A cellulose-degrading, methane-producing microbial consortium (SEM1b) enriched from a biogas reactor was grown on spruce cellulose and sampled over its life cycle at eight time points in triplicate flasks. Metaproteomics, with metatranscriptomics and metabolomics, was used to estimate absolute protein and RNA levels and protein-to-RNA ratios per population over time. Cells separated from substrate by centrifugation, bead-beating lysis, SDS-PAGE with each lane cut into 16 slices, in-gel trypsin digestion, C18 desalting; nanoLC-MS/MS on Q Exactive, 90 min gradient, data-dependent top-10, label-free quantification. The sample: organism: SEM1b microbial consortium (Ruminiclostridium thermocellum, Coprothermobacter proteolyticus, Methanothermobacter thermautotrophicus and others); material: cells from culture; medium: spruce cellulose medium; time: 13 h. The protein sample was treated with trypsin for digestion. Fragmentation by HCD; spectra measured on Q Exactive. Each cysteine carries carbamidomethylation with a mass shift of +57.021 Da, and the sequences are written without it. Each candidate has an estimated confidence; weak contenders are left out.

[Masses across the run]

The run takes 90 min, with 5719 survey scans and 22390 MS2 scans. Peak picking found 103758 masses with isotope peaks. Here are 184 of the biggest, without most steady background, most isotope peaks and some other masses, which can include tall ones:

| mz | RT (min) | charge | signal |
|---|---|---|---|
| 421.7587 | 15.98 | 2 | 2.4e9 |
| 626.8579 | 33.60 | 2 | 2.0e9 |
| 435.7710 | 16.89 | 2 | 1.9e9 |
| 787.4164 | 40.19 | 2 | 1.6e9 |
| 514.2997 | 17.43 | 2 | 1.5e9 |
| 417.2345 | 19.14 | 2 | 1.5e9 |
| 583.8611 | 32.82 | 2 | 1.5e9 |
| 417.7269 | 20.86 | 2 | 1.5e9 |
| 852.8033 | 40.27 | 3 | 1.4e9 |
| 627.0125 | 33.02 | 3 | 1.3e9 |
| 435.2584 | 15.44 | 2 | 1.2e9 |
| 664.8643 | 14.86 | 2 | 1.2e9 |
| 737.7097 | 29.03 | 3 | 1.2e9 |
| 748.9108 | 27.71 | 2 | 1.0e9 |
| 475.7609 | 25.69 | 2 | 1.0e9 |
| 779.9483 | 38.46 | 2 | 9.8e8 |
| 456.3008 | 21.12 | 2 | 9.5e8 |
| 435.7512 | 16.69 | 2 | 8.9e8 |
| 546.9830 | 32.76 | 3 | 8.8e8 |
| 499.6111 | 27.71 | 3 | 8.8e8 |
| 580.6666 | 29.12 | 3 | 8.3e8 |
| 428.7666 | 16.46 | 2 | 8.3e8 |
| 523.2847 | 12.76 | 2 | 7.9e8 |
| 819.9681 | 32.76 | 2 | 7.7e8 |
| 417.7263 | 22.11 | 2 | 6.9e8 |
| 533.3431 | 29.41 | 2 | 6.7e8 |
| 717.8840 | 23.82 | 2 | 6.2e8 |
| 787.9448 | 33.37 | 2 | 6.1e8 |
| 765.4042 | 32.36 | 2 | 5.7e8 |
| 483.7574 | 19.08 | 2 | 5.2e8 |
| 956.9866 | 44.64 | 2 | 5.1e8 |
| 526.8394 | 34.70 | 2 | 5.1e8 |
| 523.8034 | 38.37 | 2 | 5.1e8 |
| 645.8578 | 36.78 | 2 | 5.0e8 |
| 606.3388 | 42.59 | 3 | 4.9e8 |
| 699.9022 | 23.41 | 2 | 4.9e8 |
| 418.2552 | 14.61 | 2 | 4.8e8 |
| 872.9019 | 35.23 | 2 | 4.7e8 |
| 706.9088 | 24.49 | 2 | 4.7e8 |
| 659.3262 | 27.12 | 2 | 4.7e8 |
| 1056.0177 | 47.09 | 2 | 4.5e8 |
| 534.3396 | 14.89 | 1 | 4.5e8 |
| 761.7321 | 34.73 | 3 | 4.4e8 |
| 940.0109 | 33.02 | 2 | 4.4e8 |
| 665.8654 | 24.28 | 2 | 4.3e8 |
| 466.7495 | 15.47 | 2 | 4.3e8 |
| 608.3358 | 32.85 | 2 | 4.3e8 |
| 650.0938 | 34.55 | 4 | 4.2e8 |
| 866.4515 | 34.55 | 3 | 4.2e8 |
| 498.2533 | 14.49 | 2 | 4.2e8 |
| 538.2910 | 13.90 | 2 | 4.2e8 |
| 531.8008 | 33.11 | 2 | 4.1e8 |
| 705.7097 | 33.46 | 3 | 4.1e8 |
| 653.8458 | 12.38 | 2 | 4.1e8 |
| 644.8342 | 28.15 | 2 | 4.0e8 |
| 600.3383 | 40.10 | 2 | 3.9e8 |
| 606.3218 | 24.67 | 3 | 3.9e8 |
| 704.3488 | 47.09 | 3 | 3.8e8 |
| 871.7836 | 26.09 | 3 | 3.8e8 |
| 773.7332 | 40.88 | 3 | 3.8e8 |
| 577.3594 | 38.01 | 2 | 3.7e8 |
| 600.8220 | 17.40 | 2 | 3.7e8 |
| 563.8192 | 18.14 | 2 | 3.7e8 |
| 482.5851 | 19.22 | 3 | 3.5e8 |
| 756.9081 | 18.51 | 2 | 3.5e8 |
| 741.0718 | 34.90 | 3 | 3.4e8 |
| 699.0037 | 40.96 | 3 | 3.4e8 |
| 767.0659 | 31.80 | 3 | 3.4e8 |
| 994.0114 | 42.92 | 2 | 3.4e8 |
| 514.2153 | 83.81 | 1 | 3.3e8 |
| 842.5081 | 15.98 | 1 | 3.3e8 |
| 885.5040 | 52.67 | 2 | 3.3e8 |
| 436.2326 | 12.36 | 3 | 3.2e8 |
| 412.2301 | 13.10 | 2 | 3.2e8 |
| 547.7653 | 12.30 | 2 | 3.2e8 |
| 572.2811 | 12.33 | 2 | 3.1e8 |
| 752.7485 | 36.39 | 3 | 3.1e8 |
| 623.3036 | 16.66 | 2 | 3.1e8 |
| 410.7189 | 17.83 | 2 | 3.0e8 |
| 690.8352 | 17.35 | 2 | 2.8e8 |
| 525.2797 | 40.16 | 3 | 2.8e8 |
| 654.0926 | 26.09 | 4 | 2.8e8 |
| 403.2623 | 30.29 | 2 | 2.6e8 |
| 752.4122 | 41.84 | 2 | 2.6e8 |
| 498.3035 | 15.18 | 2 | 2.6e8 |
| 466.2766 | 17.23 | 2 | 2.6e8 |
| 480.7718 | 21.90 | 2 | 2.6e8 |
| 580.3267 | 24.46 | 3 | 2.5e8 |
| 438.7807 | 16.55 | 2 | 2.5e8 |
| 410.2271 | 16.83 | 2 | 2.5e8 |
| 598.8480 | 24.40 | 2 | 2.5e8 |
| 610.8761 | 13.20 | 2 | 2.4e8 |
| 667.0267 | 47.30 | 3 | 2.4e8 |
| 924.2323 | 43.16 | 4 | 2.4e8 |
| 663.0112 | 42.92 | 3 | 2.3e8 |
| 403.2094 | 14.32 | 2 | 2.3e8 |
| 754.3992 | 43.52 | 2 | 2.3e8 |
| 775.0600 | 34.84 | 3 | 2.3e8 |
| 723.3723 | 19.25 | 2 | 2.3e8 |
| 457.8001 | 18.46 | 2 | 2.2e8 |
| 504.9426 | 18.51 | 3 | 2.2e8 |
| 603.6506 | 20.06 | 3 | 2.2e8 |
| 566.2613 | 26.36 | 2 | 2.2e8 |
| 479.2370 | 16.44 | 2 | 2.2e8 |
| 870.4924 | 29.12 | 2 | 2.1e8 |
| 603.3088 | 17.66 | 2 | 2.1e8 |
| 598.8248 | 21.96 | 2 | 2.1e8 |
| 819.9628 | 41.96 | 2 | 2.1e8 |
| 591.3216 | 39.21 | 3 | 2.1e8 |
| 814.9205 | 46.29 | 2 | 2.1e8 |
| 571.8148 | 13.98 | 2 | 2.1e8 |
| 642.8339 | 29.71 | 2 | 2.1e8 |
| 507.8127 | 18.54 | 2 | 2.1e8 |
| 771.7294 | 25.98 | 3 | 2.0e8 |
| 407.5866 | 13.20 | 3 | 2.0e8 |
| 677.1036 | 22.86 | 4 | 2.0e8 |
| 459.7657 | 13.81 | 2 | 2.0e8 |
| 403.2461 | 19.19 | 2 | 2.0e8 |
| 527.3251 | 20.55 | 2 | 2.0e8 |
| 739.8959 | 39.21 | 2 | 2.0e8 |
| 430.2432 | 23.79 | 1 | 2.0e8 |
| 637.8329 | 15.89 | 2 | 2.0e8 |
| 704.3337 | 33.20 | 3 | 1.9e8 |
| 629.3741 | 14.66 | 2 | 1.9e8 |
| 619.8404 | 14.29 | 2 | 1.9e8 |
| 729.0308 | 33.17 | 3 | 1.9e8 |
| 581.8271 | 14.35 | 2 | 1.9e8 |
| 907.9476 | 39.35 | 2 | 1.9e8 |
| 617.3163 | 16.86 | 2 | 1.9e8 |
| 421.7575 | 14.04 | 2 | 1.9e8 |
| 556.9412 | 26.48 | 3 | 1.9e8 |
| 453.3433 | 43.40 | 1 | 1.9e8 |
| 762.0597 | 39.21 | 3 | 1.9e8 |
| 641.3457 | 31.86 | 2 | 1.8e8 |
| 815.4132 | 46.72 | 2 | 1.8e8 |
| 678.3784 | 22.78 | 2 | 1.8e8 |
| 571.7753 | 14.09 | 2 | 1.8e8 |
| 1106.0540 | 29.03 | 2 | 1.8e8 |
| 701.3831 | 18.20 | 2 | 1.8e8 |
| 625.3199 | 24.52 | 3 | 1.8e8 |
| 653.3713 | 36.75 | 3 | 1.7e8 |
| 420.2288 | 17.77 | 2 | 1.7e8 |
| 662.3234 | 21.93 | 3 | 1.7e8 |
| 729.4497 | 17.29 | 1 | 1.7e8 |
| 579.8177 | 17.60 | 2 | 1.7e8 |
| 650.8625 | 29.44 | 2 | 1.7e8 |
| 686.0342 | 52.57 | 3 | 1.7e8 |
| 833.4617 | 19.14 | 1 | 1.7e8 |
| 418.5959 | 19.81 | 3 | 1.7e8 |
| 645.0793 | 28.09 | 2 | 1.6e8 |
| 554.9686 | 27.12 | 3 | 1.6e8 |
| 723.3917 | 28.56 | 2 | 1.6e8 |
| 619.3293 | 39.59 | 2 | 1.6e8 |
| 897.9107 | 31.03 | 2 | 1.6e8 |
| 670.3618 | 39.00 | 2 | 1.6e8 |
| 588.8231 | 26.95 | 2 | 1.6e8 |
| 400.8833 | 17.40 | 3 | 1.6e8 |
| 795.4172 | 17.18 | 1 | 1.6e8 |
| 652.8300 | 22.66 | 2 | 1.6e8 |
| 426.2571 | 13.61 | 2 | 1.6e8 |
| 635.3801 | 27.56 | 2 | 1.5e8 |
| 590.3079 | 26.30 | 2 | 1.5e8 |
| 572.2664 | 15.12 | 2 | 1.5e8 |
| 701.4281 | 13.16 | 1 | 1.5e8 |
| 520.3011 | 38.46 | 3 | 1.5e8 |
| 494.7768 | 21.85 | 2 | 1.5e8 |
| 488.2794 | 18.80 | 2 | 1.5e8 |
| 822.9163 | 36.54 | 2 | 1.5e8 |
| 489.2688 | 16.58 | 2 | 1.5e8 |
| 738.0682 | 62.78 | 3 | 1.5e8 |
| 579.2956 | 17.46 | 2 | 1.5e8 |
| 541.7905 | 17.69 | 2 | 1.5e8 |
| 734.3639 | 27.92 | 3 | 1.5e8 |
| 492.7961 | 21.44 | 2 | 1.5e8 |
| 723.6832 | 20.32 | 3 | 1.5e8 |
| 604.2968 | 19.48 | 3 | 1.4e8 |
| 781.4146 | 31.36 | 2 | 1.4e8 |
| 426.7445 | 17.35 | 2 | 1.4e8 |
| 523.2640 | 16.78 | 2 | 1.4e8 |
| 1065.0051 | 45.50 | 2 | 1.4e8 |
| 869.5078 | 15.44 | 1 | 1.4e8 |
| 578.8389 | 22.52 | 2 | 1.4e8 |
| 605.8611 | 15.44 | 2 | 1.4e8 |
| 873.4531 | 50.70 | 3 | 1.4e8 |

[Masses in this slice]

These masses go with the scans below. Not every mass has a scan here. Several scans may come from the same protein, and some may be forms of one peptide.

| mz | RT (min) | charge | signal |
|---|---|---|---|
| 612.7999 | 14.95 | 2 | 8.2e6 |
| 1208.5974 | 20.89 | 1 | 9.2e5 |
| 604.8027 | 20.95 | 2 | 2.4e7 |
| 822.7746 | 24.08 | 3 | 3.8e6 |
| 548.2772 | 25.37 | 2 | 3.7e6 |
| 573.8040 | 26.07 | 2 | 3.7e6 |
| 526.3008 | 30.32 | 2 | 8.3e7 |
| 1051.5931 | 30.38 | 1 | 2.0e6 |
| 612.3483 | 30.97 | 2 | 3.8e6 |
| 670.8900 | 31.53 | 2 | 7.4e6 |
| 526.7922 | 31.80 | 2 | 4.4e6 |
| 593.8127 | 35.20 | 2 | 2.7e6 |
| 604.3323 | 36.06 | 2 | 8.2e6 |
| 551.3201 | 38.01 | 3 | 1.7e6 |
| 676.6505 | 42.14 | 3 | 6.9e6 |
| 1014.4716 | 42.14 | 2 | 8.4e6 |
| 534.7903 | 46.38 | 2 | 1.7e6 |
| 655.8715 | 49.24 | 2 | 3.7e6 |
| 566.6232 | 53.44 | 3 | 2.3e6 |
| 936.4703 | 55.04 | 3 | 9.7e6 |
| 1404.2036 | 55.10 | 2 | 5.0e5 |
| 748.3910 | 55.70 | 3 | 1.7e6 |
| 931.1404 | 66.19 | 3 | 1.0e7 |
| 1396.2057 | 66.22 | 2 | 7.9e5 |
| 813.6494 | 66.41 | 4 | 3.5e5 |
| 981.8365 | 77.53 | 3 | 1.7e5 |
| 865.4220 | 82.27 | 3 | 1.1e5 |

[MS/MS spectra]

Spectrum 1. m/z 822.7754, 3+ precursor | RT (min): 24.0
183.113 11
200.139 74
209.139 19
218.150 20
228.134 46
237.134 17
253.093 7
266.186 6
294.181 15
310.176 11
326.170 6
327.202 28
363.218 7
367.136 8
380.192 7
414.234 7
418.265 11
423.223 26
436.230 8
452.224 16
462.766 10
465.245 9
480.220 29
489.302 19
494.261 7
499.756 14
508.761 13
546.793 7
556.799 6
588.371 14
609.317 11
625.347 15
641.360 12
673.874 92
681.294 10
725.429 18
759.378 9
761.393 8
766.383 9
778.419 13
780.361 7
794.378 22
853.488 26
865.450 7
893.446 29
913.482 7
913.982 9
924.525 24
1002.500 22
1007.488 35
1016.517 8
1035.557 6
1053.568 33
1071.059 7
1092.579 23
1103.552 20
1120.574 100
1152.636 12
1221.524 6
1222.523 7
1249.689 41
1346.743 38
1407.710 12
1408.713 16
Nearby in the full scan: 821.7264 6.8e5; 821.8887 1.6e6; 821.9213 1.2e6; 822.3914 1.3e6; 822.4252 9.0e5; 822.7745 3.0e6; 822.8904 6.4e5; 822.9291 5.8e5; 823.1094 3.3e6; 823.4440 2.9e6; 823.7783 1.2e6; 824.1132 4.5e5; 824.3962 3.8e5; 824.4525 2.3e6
Call: no peptide assigned

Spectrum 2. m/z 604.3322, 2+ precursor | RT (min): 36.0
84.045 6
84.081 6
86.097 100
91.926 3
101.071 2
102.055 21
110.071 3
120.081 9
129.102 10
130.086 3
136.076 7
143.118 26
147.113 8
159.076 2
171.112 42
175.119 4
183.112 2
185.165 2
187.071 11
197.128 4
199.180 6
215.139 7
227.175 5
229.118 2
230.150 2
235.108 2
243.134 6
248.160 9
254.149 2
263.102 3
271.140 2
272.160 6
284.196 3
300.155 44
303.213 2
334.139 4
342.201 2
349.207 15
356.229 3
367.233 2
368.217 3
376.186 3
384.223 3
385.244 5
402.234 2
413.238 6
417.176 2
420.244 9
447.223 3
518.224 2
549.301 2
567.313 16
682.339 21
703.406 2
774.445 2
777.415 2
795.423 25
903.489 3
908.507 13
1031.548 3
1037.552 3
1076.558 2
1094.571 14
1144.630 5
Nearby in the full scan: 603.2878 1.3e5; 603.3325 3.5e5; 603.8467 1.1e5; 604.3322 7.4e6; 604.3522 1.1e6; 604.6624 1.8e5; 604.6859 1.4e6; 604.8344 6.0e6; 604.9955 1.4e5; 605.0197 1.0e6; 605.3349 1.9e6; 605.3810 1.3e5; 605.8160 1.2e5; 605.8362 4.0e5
Call: unassigned

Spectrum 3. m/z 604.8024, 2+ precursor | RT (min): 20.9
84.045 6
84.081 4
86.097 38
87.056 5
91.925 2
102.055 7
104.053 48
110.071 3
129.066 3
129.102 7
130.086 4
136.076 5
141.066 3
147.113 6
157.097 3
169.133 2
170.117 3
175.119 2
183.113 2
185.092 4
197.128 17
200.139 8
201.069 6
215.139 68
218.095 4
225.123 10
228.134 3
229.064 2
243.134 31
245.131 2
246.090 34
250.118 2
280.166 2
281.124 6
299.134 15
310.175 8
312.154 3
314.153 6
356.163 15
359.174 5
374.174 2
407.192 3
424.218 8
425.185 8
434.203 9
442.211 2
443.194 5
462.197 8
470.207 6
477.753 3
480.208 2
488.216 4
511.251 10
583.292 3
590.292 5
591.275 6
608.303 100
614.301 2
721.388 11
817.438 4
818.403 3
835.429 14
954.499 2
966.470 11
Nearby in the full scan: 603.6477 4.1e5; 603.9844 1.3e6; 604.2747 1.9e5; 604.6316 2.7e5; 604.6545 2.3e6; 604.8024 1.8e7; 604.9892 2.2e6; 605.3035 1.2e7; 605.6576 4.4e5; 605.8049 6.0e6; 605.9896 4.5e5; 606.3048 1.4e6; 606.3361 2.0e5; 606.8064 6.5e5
Call: ELMNIPSNYK (99%)
Labelled peaks: 84.045 = imm. E-H2O; 84.081 = imm. K-NH3; 86.097 = imm. L/I; 87.056 = imm. N; 102.055 = a1; 104.053 = imm. M; 129.102 = y1-H2O; 130.086 = y1-NH3; 136.076 = imm. Y; 147.113 = y1; 157.097 = internal-PS-CO; 185.092 = internal-PS; 200.139 = internal-NI-CO; 215.139 = a2; 218.095 = internal-MN-CO; 225.123 = b2-H2O; 228.134 = internal-NI; 243.134 = b2; 245.131 = internal-LM; 246.090 = internal-MN; 281.124 = internal-PSN-H2O; 299.134 = internal-PSN; 310.175 = y2; 356.163 = b3-H2O; 359.174 = internal-LMN; 374.174 = b3; 407.192 = y3-NH3; 424.218 = y3; 462.197 = internal-PSNY; 470.207 = b4-H2O; 488.216 = b4; 511.251 = y4; 583.292 = b5-H2O; 590.292 = y5-H2O; 591.275 = y5-NH3; 608.303 = y5; 721.388 = y6; 818.403 = y7-NH3; 835.429 = y7; 966.470 = y8

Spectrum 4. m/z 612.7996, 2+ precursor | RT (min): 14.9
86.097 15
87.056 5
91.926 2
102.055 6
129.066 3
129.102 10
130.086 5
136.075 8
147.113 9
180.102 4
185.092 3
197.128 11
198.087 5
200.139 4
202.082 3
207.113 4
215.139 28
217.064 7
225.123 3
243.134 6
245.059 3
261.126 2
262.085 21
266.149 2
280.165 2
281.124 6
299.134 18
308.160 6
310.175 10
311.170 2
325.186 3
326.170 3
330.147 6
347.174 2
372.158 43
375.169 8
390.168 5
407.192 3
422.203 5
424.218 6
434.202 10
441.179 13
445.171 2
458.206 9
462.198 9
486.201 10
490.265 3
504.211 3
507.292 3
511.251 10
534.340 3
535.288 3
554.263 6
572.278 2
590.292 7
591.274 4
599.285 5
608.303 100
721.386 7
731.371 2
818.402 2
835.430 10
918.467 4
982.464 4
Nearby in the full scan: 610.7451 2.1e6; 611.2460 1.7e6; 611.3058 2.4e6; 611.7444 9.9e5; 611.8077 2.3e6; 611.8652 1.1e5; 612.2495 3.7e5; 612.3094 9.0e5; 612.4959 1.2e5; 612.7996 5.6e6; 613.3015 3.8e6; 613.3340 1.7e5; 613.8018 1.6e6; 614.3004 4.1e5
Against scan 3, this peptide measures about 15.99 Da heavier. Shared peaks include scan 3's b2, y1, y2, y3, y4, y5, y6 and y7. Moved by the same mass: scan 3's b3 to 390.168, b4 to 504.211, y8 to 982.464.
Call: ELM(+15.99)NIPSNYK (99%)
Labelled peaks: 86.097 = imm. L/I; 87.056 = imm. N; 102.055 = a1; 129.102 = y1-H2O; 130.086 = y1-NH3; 136.075 = imm. Y; 147.113 = y1; 185.092 = internal-PS; 202.082 = internal-SN; 215.139 = a2; 225.123 = b2-H2O; 243.134 = b2; 261.126 = internal-LM(+15.99); 262.085 = internal-M(+15.99)N; 281.124 = internal-PSN-H2O; 299.134 = internal-PSN; 310.175 = y2; 325.186 = internal-NIP; 326.170 = b3-CH4SO; 372.158 = b3-H2O; 375.169 = internal-LM(+15.99)N; 390.168 = b3; 407.192 = y3-NH3; 424.218 = y3; 462.198 = internal-PSNY; 486.201 = b4-H2O; 504.211 = b4; 511.251 = y4; 590.292 = y5-H2O; 591.274 = y5-NH3; 599.285 = b5-H2O; 608.303 = y5; 721.386 = y6; 818.402 = y7-NH3; 835.430 = y7; 918.467 = y8-CH4SO; 982.464 = y8

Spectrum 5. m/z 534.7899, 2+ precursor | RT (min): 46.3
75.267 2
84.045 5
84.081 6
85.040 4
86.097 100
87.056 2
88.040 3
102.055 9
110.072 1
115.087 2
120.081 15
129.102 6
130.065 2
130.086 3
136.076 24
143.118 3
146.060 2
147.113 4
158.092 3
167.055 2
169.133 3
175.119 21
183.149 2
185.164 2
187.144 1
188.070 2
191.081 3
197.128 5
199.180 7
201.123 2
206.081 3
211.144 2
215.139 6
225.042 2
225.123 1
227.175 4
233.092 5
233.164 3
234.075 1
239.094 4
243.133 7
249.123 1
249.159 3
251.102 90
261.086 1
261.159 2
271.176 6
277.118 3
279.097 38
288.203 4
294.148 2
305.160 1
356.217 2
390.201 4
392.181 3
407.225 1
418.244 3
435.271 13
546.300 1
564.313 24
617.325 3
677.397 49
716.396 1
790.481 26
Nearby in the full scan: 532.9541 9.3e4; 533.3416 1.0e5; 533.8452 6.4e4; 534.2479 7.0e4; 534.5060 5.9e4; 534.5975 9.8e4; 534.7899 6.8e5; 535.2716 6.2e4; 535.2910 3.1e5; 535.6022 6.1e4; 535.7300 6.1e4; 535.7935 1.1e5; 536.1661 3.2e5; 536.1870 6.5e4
Call: DYILEFIR (99%)
Labelled peaks: 84.045 = imm. E-H2O; 86.097 = imm. L/I; 88.040 = a1; 102.055 = imm. E; 120.081 = imm. F; 136.076 = imm. Y; 158.092 = y1-NH3; 175.119 = y1; 199.180 = internal-IL-CO; 215.139 = internal-LE-CO; 225.123 = internal-LE-H2O; 227.175 = internal-IL; 233.164 = internal-FI-CO; 243.133 = internal-LE; 249.123 = internal-EF-CO; 251.102 = a2; 261.086 = b2-H2O; 261.159 = internal-FI; 271.176 = y2-NH3; 277.118 = internal-EF; 279.097 = b2; 288.203 = y2; 356.217 = internal-ILE; 390.201 = internal-LEF; 392.181 = b3; 418.244 = y3-NH3; 435.271 = y3; 546.300 = y4-H2O; 564.313 = y4; 677.397 = y5; 790.481 = y6

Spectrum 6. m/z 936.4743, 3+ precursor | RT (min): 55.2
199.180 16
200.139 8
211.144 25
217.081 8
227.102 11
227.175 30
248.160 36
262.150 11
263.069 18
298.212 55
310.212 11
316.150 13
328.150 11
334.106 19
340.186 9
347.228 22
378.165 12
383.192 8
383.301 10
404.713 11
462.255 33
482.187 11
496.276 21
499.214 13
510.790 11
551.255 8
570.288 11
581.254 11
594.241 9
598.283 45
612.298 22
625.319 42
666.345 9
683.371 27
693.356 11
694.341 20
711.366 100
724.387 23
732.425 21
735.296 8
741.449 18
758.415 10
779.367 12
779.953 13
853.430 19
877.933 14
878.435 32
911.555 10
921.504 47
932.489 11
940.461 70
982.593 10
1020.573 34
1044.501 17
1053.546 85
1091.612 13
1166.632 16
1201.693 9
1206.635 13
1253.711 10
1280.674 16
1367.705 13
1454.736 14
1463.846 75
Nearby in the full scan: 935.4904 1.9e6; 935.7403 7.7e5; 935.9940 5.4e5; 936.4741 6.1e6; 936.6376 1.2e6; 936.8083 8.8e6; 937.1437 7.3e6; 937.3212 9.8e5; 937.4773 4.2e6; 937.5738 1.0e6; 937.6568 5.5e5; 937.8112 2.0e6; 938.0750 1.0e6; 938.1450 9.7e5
Call: unassigned

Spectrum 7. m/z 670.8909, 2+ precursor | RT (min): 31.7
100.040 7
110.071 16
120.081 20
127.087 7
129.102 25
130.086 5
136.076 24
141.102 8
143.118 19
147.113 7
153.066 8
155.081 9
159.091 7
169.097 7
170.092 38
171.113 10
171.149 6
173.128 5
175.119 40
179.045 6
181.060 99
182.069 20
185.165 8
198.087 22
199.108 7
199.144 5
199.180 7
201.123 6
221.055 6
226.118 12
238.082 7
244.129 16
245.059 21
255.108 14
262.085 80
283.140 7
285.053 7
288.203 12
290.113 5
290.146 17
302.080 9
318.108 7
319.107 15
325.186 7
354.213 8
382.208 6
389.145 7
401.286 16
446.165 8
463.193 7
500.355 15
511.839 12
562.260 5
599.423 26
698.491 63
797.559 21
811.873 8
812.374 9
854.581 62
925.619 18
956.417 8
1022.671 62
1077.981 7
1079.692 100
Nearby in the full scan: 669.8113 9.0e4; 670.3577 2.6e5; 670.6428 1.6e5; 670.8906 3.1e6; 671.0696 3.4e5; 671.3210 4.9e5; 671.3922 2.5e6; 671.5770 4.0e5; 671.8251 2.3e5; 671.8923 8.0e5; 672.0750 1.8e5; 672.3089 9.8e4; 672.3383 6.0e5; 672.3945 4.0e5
Call: NM(+15.99)GPAGVVVVIVR(+14.02) (30%)
Labelled peaks: 127.087 = internal-GP-CO; 141.102 = internal-PA-CO; 155.081 = internal-GP; 169.097 = internal-PA; 171.149 = internal-VV-CO; 198.087 = b2-CH4SO; 199.144 = internal-VV; 226.118 = internal-GPA; 245.059 = b2-NH3; 255.108 = b3-CH4SO; 262.085 = b2; 283.140 = internal-GPAG; 288.203 = y2; 302.080 = b3-NH3; 319.107 = b3; 325.186 = internal-PAGV; 401.286 = y3; 500.355 = y4; 511.839 = y10++; 599.423 = y5; 698.491 = y6; 797.559 = y7; 854.581 = y8; 925.619 = y9; 1022.671 = y10; 1079.692 = y11

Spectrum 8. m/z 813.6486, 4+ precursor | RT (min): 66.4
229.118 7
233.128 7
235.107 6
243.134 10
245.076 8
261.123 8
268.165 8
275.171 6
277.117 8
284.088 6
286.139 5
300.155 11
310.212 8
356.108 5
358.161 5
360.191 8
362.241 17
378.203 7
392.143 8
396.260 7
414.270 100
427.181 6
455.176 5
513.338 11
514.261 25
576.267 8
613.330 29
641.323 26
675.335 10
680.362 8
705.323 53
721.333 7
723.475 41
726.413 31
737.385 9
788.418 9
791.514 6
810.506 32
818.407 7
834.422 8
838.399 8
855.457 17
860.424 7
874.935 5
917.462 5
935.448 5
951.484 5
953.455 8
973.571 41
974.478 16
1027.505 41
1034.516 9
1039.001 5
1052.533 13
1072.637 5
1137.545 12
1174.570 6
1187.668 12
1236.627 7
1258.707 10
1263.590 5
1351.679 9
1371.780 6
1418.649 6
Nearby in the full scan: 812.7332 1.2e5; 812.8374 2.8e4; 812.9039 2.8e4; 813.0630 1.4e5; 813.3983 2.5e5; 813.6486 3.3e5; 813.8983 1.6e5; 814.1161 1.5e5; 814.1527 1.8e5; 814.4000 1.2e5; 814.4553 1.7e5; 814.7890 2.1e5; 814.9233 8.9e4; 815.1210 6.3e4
Call: LREDVIEGDFEDLDEIFFHLIPGM(+15.99)EAGK with an M+1 precursor (75%); else LREDVIEGDFEDLDEIFFHLIP(+15.99)GMEAGK with an M+1 precursor (15%)
These differ only in where the modification sits.
Labelled peaks (first sequence): 268.165 = internal-IPG; 275.171 = y3; 300.155 = internal-IEG; 358.161 = internal-EDL; 392.143 = internal-DFE; 514.261 = b4; 613.330 = b5; 641.323 = y7-CH4SO; 705.323 = y7; 726.413 = b6; 818.407 = y8; 855.457 = b7; 860.424 = y15++; 974.478 = y17++; 1027.505 = b9; 1039.001 = y18++; 1174.570 = b10; 1418.649 = b12

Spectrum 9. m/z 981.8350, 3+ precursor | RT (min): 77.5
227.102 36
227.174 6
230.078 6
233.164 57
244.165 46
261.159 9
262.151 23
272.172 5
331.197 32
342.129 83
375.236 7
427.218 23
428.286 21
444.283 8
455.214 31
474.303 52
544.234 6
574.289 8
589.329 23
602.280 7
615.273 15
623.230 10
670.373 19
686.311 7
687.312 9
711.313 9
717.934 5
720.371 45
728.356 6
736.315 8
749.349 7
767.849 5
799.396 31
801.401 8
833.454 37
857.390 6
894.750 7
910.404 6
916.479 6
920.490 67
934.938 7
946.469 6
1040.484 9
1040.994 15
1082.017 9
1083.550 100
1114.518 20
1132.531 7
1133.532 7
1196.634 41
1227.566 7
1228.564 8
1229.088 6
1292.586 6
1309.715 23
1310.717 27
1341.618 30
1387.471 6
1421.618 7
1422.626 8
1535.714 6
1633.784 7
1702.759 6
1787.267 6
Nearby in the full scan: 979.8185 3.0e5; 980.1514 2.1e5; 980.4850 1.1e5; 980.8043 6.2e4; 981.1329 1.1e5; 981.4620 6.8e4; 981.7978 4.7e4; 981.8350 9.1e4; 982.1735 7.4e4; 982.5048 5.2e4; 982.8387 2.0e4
Call: AKNDADAIFGESSDLVLLYSLMDVLSR with an M+1 precursor (99%)
Labelled peaks: 227.174 = internal-LL; 230.078 = internal-ND; 233.164 = internal-IF-CO; 261.159 = internal-IF; 262.151 = y2; 375.236 = y3; 474.303 = y4; 589.329 = y5; 615.273 = b6; 686.311 = b7; 687.312 = b7 iso1; 711.313 = b14++; 720.371 = y6; 767.849 = b15++; 799.396 = b8; 833.454 = y7; 920.490 = y8; 946.469 = b9; 1083.550 = y9; 1114.518 = b11-H2O; 1132.531 = b11; 1133.532 = b11 iso1; 1196.634 = y10; 1309.715 = y11; 1310.717 = y11 iso1; 1421.618 = b14; 1422.626 = b14 iso1; 1633.784 = b16

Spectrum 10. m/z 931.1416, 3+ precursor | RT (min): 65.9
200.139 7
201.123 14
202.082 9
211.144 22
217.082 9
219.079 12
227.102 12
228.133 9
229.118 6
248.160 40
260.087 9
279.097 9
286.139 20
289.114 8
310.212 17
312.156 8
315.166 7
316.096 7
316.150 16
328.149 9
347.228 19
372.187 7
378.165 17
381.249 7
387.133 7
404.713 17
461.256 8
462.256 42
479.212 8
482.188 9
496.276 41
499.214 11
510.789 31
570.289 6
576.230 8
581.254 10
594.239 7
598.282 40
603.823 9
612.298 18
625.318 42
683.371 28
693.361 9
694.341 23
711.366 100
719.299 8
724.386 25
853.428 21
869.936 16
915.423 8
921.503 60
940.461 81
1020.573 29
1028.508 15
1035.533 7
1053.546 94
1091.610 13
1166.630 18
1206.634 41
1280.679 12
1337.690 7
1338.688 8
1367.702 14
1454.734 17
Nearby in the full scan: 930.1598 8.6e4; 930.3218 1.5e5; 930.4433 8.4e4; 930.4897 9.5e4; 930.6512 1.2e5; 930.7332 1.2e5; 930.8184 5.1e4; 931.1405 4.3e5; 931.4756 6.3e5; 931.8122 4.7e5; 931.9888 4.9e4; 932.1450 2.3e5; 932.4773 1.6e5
Call: not identified

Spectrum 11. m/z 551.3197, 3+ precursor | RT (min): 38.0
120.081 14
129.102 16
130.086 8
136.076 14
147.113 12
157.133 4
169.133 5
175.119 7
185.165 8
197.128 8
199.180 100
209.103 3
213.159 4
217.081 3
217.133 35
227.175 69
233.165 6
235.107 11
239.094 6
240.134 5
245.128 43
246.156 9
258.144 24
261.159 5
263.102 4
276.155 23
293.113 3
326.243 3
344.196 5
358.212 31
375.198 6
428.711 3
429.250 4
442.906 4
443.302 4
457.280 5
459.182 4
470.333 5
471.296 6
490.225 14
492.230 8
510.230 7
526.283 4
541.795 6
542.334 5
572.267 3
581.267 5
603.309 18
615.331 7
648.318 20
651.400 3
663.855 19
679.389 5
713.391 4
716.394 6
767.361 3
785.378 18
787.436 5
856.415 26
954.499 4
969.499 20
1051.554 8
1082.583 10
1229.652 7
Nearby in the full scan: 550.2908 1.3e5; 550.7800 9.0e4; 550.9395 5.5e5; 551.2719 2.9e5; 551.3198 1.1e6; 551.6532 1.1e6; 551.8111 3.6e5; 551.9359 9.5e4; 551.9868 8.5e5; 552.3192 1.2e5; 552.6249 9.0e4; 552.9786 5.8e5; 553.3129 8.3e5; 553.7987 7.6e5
Call: LIVPFLIAHGVTDEK (99%)
Labelled peaks: 120.081 = imm. F; 129.102 = y1-H2O; 130.086 = y1-NH3; 147.113 = y1; 169.133 = internal-VP-CO; 185.165 = internal-IV-CO; 197.128 = internal-VP; 199.180 = a2; 209.103 = internal-AH; 213.159 = internal-IV; 217.081 = internal-TD; 217.133 = internal-PF-CO; 227.175 = b2; 233.165 = internal-FL-CO; 245.128 = internal-PF; 258.144 = y2-H2O; 261.159 = internal-FL; 276.155 = y2; 326.243 = b3; 344.196 = internal-VPF; 358.212 = internal-PFL; 428.711 = y8++; 442.906 = y12+++; 457.280 = internal-IVPF; 471.296 = internal-PFLI; 492.230 = y4; 541.795 = y10++; 542.334 = internal-PFLIA; 615.331 = y11++; 648.318 = y6; 663.855 = y12++; 679.389 = internal-PFLIAH; 713.391 = y13++; 767.361 = y7-H2O; 785.378 = y7; 856.415 = y8; 969.499 = y9; 1082.583 = y10; 1229.652 = y11

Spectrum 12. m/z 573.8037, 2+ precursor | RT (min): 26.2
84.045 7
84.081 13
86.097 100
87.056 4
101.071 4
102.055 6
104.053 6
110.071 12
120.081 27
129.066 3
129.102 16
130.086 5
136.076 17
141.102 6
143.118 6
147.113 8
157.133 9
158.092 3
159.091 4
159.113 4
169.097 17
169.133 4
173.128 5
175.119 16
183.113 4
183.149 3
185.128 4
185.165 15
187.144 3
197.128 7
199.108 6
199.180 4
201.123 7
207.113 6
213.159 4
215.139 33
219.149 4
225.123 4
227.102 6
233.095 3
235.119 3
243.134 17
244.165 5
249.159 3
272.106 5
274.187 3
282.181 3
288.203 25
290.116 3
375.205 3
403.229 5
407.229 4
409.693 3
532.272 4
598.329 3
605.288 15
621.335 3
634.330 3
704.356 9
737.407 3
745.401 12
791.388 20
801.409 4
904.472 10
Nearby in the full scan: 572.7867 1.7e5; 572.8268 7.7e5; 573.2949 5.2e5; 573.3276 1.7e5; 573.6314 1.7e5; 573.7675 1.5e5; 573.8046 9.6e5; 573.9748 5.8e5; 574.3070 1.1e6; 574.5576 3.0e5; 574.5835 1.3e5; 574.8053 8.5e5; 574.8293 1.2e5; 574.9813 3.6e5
Call: ELLSVSDDLR (99%)
Labelled peaks: 84.045 = imm. E-H2O; 86.097 = imm. L/I; 102.055 = a1; 158.092 = y1-NH3; 173.128 = internal-LS-CO; 175.119 = y1; 183.113 = internal-LS-H2O; 201.123 = internal-LS; 215.139 = a2; 225.123 = b2-H2O; 243.134 = b2; 288.203 = y2; 403.229 = y3; 605.288 = y5; 704.356 = y6; 791.388 = y7; 904.472 = y8

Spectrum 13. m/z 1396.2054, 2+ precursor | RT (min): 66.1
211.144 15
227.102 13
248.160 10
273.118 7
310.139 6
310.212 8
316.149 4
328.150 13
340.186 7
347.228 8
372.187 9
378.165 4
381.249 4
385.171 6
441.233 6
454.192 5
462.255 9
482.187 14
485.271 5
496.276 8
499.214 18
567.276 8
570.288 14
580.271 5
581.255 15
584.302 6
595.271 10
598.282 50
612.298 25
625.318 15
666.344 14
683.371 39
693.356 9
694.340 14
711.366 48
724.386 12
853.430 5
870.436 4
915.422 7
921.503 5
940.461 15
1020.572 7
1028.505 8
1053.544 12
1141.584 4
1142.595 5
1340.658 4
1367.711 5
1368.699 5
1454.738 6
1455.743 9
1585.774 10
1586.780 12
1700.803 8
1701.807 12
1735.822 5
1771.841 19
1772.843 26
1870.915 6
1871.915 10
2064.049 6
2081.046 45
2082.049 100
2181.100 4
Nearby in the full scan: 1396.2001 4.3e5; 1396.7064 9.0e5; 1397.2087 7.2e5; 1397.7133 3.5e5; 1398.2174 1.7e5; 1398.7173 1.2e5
Call: no peptide assigned

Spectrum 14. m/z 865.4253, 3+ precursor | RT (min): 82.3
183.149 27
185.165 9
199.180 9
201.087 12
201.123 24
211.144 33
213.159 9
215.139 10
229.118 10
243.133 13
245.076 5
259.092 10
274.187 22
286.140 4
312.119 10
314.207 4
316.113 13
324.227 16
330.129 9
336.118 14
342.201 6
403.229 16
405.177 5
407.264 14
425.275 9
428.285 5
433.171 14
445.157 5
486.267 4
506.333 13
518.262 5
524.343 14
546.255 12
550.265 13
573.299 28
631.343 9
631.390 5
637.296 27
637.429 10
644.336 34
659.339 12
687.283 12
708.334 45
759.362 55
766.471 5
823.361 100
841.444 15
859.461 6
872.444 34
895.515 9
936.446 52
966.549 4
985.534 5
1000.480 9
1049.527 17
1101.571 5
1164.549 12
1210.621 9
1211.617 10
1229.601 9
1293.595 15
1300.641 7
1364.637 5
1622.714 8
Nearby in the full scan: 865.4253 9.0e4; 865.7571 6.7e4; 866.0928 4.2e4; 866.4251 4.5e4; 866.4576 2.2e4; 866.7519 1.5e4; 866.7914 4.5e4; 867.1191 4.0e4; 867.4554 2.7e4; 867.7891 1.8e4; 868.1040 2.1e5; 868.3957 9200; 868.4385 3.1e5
Call: GDYPIITLIDEEADLLDASM(+15.99)EVR (98%)
Labelled peaks: 274.187 = y2; 312.119 = internal-EEA-H2O; 316.113 = internal-EAD; 324.227 = internal-PII; 330.129 = internal-EEA; 336.118 = b3; 342.201 = internal-LID; 403.229 = y3; 405.177 = a4; 425.275 = internal-PIIT; 433.171 = b4; 445.157 = internal-DEEA; 486.267 = y4-CH4SO; 518.262 = a5; 546.255 = b5; 550.265 = y4; 573.299 = y5-CH4SO; 631.343 = a6; 637.296 = y5; 644.336 = y6-CH4SO; 659.339 = b6; 708.334 = y6; 759.362 = y7-CH4SO; 823.361 = y7; 872.444 = y8-CH4SO; 936.446 = y8; 985.534 = y9-CH4SO; 1049.527 = y9; 1101.571 = b10; 1164.549 = y10; 1300.641 = y12-CH4SO; 1364.637 = y12

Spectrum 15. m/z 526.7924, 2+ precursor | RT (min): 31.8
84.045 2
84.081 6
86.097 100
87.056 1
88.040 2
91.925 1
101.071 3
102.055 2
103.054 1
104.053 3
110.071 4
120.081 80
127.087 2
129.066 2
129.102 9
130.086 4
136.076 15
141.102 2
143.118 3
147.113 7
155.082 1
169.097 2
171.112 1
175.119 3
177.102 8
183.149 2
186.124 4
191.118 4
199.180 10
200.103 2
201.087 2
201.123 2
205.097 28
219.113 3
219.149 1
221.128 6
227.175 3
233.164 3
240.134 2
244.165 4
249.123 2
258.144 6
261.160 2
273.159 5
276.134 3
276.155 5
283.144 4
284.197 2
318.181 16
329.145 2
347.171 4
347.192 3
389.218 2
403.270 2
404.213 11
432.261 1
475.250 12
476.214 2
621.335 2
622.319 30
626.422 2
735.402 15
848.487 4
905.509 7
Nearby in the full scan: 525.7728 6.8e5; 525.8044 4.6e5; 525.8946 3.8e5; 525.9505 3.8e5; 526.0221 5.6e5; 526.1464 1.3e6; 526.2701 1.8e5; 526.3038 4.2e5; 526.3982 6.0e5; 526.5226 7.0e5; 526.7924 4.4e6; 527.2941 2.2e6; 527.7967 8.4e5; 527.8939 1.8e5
Call: FGLIFAGAQ(+0.98)K (99%)
Labelled peaks: 84.081 = imm. K-NH3; 86.097 = imm. L/I; 101.071 = internal-AG-CO; 120.081 = imm. F; 129.066 = internal-AG; 129.102 = y1-H2O; 130.086 = y1-NH3; 143.118 = internal-GL-CO; 147.113 = y1; 171.112 = internal-GL; 177.102 = a2; 191.118 = internal-FA-CO; 199.180 = internal-LI-CO; 200.103 = internal-AGA; 201.087 = internal-AQ(+0.98); 205.097 = b2; 219.113 = internal-FA; 227.175 = internal-LI; 233.164 = internal-IF-CO; 258.144 = y2-H2O; 261.160 = internal-IF; 276.134 = internal-FAG; 276.155 = y2; 284.197 = internal-GLI; 318.181 = b3; 329.145 = internal-AGAQ(+0.98); 347.171 = internal-FAGA; 347.192 = y3; 389.218 = internal-IFAG; 404.213 = y4; 475.250 = y5; 622.319 = y6; 735.402 = y7; 848.487 = y8; 905.509 = y9

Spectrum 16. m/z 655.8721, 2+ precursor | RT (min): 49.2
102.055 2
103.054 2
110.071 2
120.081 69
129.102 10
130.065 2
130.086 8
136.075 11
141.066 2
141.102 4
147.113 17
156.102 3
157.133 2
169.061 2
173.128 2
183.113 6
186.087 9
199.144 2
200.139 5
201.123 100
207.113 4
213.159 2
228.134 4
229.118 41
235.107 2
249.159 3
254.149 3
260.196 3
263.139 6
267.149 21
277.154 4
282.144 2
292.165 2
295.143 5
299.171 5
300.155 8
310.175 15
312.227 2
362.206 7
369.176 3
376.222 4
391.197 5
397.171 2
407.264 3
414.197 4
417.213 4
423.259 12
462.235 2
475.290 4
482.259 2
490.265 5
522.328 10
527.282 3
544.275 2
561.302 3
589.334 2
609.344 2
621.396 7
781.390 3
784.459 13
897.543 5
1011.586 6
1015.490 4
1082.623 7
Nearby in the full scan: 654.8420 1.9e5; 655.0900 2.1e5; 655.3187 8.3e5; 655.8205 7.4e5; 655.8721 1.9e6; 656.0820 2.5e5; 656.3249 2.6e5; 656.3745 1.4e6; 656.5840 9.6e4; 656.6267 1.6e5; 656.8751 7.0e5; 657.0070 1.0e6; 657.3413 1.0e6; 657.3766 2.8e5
Call: DLANLYVVLYK (99%)
Labelled peaks: 129.102 = y1-H2O; 130.086 = y1-NH3; 136.075 = imm. Y; 147.113 = y1; 186.087 = internal-AN; 199.144 = internal-VV; 200.139 = internal-NL-CO; 201.123 = a2; 213.159 = internal-VL; 228.134 = internal-NL; 229.118 = b2; 249.159 = internal-LY-CO; 263.139 = internal-YV; 277.154 = internal-LY; 282.144 = b3-H2O; 292.165 = y2-H2O; 299.171 = internal-LAN; 300.155 = b3; 310.175 = y2; 312.227 = internal-VVL; 362.206 = internal-YVV; 376.222 = internal-LYV; 391.197 = internal-NLY; 397.171 = b4-NH3; 414.197 = b4; 423.259 = y3; 462.235 = internal-ANLY; 475.290 = internal-LYVV; 490.265 = internal-NLYV; 522.328 = y4; 527.282 = b5; 621.396 = y5; 784.459 = y6; 897.543 = y7; 1011.586 = y8; 1082.623 = y9

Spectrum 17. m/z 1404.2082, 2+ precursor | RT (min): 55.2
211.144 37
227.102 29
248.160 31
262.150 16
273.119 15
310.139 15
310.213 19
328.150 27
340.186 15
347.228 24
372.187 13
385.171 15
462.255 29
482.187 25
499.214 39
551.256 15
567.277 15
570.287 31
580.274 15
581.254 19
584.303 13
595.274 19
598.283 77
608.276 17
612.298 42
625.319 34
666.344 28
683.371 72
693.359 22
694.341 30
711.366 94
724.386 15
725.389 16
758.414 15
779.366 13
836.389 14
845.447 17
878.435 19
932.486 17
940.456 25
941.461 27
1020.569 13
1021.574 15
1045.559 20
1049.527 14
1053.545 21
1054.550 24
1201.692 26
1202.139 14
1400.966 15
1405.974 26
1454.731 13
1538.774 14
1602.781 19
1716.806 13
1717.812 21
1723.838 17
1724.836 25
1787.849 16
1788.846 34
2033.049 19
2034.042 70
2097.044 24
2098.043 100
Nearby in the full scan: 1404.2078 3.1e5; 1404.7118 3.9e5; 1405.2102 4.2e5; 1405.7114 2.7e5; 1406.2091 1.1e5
Call: unassigned

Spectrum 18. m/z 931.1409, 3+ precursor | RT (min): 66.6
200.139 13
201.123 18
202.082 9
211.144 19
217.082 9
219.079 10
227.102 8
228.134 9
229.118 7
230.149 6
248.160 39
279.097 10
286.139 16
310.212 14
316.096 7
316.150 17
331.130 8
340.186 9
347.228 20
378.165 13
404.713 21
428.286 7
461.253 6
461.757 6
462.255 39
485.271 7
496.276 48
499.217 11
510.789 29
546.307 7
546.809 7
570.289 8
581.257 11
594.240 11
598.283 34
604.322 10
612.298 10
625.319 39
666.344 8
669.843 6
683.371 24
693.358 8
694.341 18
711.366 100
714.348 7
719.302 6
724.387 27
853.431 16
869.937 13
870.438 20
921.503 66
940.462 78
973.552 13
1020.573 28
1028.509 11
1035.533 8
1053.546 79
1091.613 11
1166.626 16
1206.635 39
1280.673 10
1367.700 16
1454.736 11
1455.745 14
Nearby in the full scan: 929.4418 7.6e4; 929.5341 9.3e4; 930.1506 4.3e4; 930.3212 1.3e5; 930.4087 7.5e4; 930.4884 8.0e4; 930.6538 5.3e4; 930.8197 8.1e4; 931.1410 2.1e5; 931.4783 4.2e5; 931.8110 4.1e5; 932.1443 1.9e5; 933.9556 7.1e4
Call: unknown

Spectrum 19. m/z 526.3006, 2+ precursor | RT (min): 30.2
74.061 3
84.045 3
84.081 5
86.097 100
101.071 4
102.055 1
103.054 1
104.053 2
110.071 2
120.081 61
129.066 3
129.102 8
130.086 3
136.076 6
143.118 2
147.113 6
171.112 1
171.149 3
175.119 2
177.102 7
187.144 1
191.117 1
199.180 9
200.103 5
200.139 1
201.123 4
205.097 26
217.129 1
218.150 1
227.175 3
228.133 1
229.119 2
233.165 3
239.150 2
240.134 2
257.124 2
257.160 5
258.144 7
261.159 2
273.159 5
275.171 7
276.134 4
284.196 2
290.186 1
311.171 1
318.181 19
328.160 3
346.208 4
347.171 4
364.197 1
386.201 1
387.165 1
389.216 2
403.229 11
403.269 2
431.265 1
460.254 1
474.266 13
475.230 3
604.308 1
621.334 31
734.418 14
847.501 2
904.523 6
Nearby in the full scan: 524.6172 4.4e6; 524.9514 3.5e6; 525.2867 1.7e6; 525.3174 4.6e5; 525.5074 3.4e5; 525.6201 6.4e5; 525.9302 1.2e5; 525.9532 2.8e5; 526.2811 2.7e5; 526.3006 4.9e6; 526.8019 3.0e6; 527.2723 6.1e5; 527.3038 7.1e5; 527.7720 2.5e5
Relative to scan 15, this peptide measures about 0.98 Da lighter. The peaks in common include scan 15's b2, b3 and y1. Shifted by that mass: scan 15's y2 to 275.171, y3 to 346.208, y4 to 403.229, y5 to 474.266, y6 to 621.334.
Call: FGLIFAGAQK (99%)
Labelled peaks: 84.045 = imm. Q-NH3; 84.081 = imm. K-NH3; 86.097 = imm. L/I; 101.071 = imm. Q; 120.081 = imm. F; 129.066 = internal-AG; 129.102 = y1-H2O; 130.086 = y1-NH3; 143.118 = internal-GL-CO; 147.113 = y1; 171.112 = internal-GL; 177.102 = a2; 199.180 = internal-LI-CO; 200.103 = internal-AQ; 205.097 = b2; 227.175 = internal-LI; 233.165 = internal-IF-CO; 257.124 = internal-GAQ; 257.160 = y2-H2O; 258.144 = y2-NH3; 261.159 = internal-IF; 275.171 = y2; 276.134 = internal-FAG; 284.196 = internal-GLI; 290.186 = a3; 311.171 = y6++; 318.181 = b3; 328.160 = internal-AGAQ; 346.208 = y3; 347.171 = internal-FAGA; 386.201 = y4-NH3; 389.216 = internal-IFAG; 403.229 = y4; 403.269 = a4; 431.265 = b4; 474.266 = y5; 604.308 = y6-NH3; 621.334 = y6; 734.418 = y7; 847.501 = y8; 904.523 = y9

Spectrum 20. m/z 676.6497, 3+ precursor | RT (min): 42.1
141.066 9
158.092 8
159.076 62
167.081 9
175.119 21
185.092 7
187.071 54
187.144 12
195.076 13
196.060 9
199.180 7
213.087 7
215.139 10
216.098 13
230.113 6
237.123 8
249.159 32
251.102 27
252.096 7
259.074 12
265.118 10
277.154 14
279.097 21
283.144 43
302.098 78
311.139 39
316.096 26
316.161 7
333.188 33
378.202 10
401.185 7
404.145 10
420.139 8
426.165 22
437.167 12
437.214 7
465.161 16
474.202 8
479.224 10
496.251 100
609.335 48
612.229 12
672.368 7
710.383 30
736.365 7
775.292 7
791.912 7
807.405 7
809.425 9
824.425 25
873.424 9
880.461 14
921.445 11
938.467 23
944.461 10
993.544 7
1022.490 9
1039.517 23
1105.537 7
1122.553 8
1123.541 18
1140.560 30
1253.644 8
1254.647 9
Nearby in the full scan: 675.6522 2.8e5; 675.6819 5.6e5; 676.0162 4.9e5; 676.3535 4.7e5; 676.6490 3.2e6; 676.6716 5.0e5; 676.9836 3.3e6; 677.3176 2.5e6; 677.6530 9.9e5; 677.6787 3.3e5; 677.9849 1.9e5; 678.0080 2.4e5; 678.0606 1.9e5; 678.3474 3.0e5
Call: DADYFYITTNNTIYGTR (99%)
Labelled peaks: 158.092 = y1-NH3; 159.076 = a2; 175.119 = y1; 187.071 = b2; 187.144 = internal-IT-CO; 215.139 = internal-IT; 216.098 = internal-TN; 249.159 = internal-YI-CO; 251.102 = internal-DY-CO; 277.154 = internal-YI; 279.097 = internal-DY; 283.144 = internal-YF-CO; 302.098 = b3; 311.139 = internal-YF; 316.161 = y3-NH3; 333.188 = y3; 378.202 = internal-YIT; 426.165 = internal-DYF; 437.167 = a4; 465.161 = b4; 474.202 = internal-YFY; 479.224 = y4-NH3; 496.251 = y4; 609.335 = y5; 612.229 = b5; 710.383 = y6; 775.292 = b6; 807.405 = y7-NH3; 824.425 = y7; 921.445 = y15++; 938.467 = y8; 1022.490 = y9-NH3; 1039.517 = y9; 1122.553 = y10-H2O; 1123.541 = y10-NH3; 1140.560 = y10; 1253.644 = y11; 1254.647 = y11 iso1

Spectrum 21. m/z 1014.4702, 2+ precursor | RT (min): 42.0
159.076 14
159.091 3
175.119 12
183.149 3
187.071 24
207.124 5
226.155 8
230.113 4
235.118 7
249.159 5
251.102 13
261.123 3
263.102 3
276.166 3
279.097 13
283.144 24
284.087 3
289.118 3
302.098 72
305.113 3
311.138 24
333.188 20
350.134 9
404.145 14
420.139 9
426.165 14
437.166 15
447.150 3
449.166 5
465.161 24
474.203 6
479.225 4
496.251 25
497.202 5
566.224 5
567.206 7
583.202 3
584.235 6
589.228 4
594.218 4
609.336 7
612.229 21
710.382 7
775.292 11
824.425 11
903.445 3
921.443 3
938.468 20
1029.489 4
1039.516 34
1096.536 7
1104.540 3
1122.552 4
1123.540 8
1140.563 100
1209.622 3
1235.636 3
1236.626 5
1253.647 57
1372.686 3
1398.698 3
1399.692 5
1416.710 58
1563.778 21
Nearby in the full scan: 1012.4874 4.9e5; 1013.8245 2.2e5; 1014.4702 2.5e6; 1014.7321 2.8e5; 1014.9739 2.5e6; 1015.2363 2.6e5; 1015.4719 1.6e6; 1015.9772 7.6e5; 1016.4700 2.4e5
Same neutral mass as scan 20, at another charge and at about the same time. Recurring here: scan 20's y5, y6, y7, y8, y9, y10, y11 and y15++.
Call: DADYFYITTNNTIYGTR (99%)
Labelled peaks: 159.076 = a2; 175.119 = y1; 187.071 = b2; 251.102 = internal-DY-CO; 276.166 = y2; 279.097 = internal-DY; 283.144 = internal-YF-CO; 284.087 = b3-H2O; 302.098 = b3; 311.138 = internal-YF; 333.188 = y3; 350.134 = internal-ADY; 426.165 = internal-DYF; 437.166 = a4; 447.150 = b4-H2O; 465.161 = b4; 474.203 = internal-YFY; 479.225 = y4-NH3; 496.251 = y4; 497.202 = internal-ADYF; 584.235 = a5; 589.228 = internal-DYFY; 594.218 = b5-H2O; 609.336 = y5; 612.229 = b5; 710.382 = y6; 775.292 = b6; 824.425 = y7; 921.443 = y15++; 938.468 = y8; 1039.516 = y9; 1122.552 = y10-H2O; 1123.540 = y10-NH3; 1140.563 = y10; 1235.636 = y11-H2O; 1236.626 = y11-NH3; 1253.647 = y11; 1398.698 = y12-H2O; 1399.692 = y12-NH3; 1416.710 = y12; 1563.778 = y13

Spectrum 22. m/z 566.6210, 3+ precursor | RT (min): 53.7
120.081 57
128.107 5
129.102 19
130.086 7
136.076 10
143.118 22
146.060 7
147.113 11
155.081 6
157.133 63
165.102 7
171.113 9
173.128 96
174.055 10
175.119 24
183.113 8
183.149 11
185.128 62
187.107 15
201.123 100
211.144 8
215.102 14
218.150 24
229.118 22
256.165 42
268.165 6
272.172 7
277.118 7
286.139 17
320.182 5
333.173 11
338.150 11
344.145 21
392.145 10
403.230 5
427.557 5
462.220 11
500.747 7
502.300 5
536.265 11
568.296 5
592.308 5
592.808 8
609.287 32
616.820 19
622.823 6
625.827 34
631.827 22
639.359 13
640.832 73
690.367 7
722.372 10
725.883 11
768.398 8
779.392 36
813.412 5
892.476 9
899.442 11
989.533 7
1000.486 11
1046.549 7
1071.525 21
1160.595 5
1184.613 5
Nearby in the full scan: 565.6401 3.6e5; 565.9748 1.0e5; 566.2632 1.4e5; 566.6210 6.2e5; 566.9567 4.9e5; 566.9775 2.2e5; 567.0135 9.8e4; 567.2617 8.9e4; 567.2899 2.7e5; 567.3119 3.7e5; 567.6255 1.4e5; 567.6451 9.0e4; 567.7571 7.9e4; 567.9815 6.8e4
Call: DLDVAIATMEHVLDR (99%)
Labelled peaks: 175.119 = y1; 201.123 = a2; 229.118 = b2; 256.165 = internal-AIA; 286.139 = internal-DVA; 320.182 = y5++; 344.145 = b3; 403.230 = y3; 500.747 = y8++; 502.300 = y4; 536.265 = y9++; 592.808 = y10++; 639.359 = y5; 768.398 = y6; 899.442 = y7; 1000.486 = y8; 1071.525 = y9; 1184.613 = y10

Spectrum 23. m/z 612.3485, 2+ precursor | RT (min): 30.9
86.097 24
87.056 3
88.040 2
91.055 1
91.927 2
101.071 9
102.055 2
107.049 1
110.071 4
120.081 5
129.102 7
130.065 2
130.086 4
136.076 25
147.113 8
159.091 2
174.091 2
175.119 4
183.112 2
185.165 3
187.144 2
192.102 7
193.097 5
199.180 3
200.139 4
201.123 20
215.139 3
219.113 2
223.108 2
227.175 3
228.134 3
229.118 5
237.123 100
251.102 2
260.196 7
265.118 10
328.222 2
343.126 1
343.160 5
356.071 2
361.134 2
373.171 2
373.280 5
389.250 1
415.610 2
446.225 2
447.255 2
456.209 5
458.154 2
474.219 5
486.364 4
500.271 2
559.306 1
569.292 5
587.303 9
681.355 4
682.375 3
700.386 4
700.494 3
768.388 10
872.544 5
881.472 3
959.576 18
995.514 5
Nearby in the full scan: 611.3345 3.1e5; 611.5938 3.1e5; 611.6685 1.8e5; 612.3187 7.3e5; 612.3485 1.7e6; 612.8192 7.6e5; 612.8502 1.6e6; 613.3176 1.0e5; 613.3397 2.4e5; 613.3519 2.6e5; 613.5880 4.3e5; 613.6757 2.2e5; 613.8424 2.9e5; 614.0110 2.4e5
Call: TYSGDTLLILK (99%)
Labelled peaks: 86.097 = imm. L/I; 88.040 = imm. D; 129.102 = y1-H2O; 130.086 = y1-NH3; 136.076 = imm. Y; 147.113 = y1; 187.144 = internal-TL-CO; 199.180 = internal-LL-CO; 215.139 = internal-TL; 223.108 = internal-YS-CO; 227.175 = internal-LL; 237.123 = a2; 251.102 = internal-YS; 260.196 = y2; 265.118 = b2; 328.222 = internal-TLL; 361.134 = internal-SGDT; 373.280 = y3; 486.364 = y4; 700.494 = y6; 872.544 = y8; 959.576 = y9

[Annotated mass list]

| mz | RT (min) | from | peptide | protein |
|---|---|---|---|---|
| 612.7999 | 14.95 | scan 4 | ELM(+15.99)NIPSNYK | serC |
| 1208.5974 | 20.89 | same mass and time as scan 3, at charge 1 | ELMNIPSNYK | serC |
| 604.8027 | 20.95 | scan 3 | ELMNIPSNYK | serC |
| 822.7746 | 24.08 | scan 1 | unassigned | - |
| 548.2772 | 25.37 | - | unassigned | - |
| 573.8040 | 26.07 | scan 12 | ELLSVSDDLR | Uncharacterized protein (B5Y9S5) |
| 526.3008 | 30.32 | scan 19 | FGLIFAGAQK | serC |
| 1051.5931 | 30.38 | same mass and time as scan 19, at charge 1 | FGLIFAGAQK | serC |
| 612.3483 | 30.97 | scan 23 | TYSGDTLLILK | Uncharacterized protein (B5Y9S5) |
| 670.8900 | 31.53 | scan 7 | NM(+15.99)GPAGVVVVIVR(+14.02) (only a guess) | serC, if the peptide is right |
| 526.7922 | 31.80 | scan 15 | FGLIFAGAQ(+0.98)K | serC |
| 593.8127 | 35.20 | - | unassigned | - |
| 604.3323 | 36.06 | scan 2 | unassigned | - |
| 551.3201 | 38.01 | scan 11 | LIVPFLIAHGVTDEK | Energy-converting hydrogenase A, subunit R (A0A7J4MVB6) |
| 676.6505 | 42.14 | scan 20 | DADYFYITTNNTIYGTR | serC |
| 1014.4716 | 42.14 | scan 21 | DADYFYITTNNTIYGTR | serC |
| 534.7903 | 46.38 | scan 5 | DYILEFIR | Energy-converting hydrogenase A, subunit R (A0A7J4MVB6) |
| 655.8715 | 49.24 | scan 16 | DLANLYVVLYK | Uncharacterized protein (B5Y9S5) |
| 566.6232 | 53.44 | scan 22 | DLDVAIATMEHVLDR | Uncharacterized protein (B5Y9S5) |
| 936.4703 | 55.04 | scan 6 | unassigned | - |
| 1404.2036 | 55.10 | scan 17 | unassigned | - |
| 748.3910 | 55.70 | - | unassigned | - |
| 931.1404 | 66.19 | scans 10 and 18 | unassigned | - |
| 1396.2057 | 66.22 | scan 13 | unassigned | - |
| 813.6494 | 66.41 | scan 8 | LREDVIEGDFEDLDEIFFHLIPGM(+15.99)EAGK with an M+1 precursor (site uncertain) | Energy-converting hydrogenase A, subunit R (A0A7J4MVB6) |
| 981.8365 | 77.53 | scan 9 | AKNDADAIFGESSDLVLLYSLMDVLSR with an M+1 precursor | Uncharacterized protein (B5Y9S5) |
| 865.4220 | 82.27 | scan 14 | GDYPIITLIDEEADLLDASM(+15.99)EVR | a variant or close relative of Energy-converting hydrogenase A, subunit R (A0A7J4MVB6) |

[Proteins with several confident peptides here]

- Scans 3, 4, 15, 19, 20 and 21: 3 peptides of Phosphoserine aminotransferase (serC, L7VLZ4, Thermoclostridium stercorarium). These scans cover residues 59-68, 140-156 and 186-195 of its 362 residues. Scan 7 may belong here too.
- Scans 5, 8, 11 and 14: 4 peptides of Energy-converting hydrogenase A, subunit R (HA285_02115, A0A7J4MVB6, Methanothermobacter thermautotrophicus) or of its close relatives.
- Scans 9, 12, 16, 22 and 23: 5 peptides of Uncharacterized protein (COPRO5265_1216, B5Y9S5, Coprothermobacter proteolyticus). These scans cover residues 107-133, 187-197, 226-235, 326-340 and 343-353 of its 438 residues.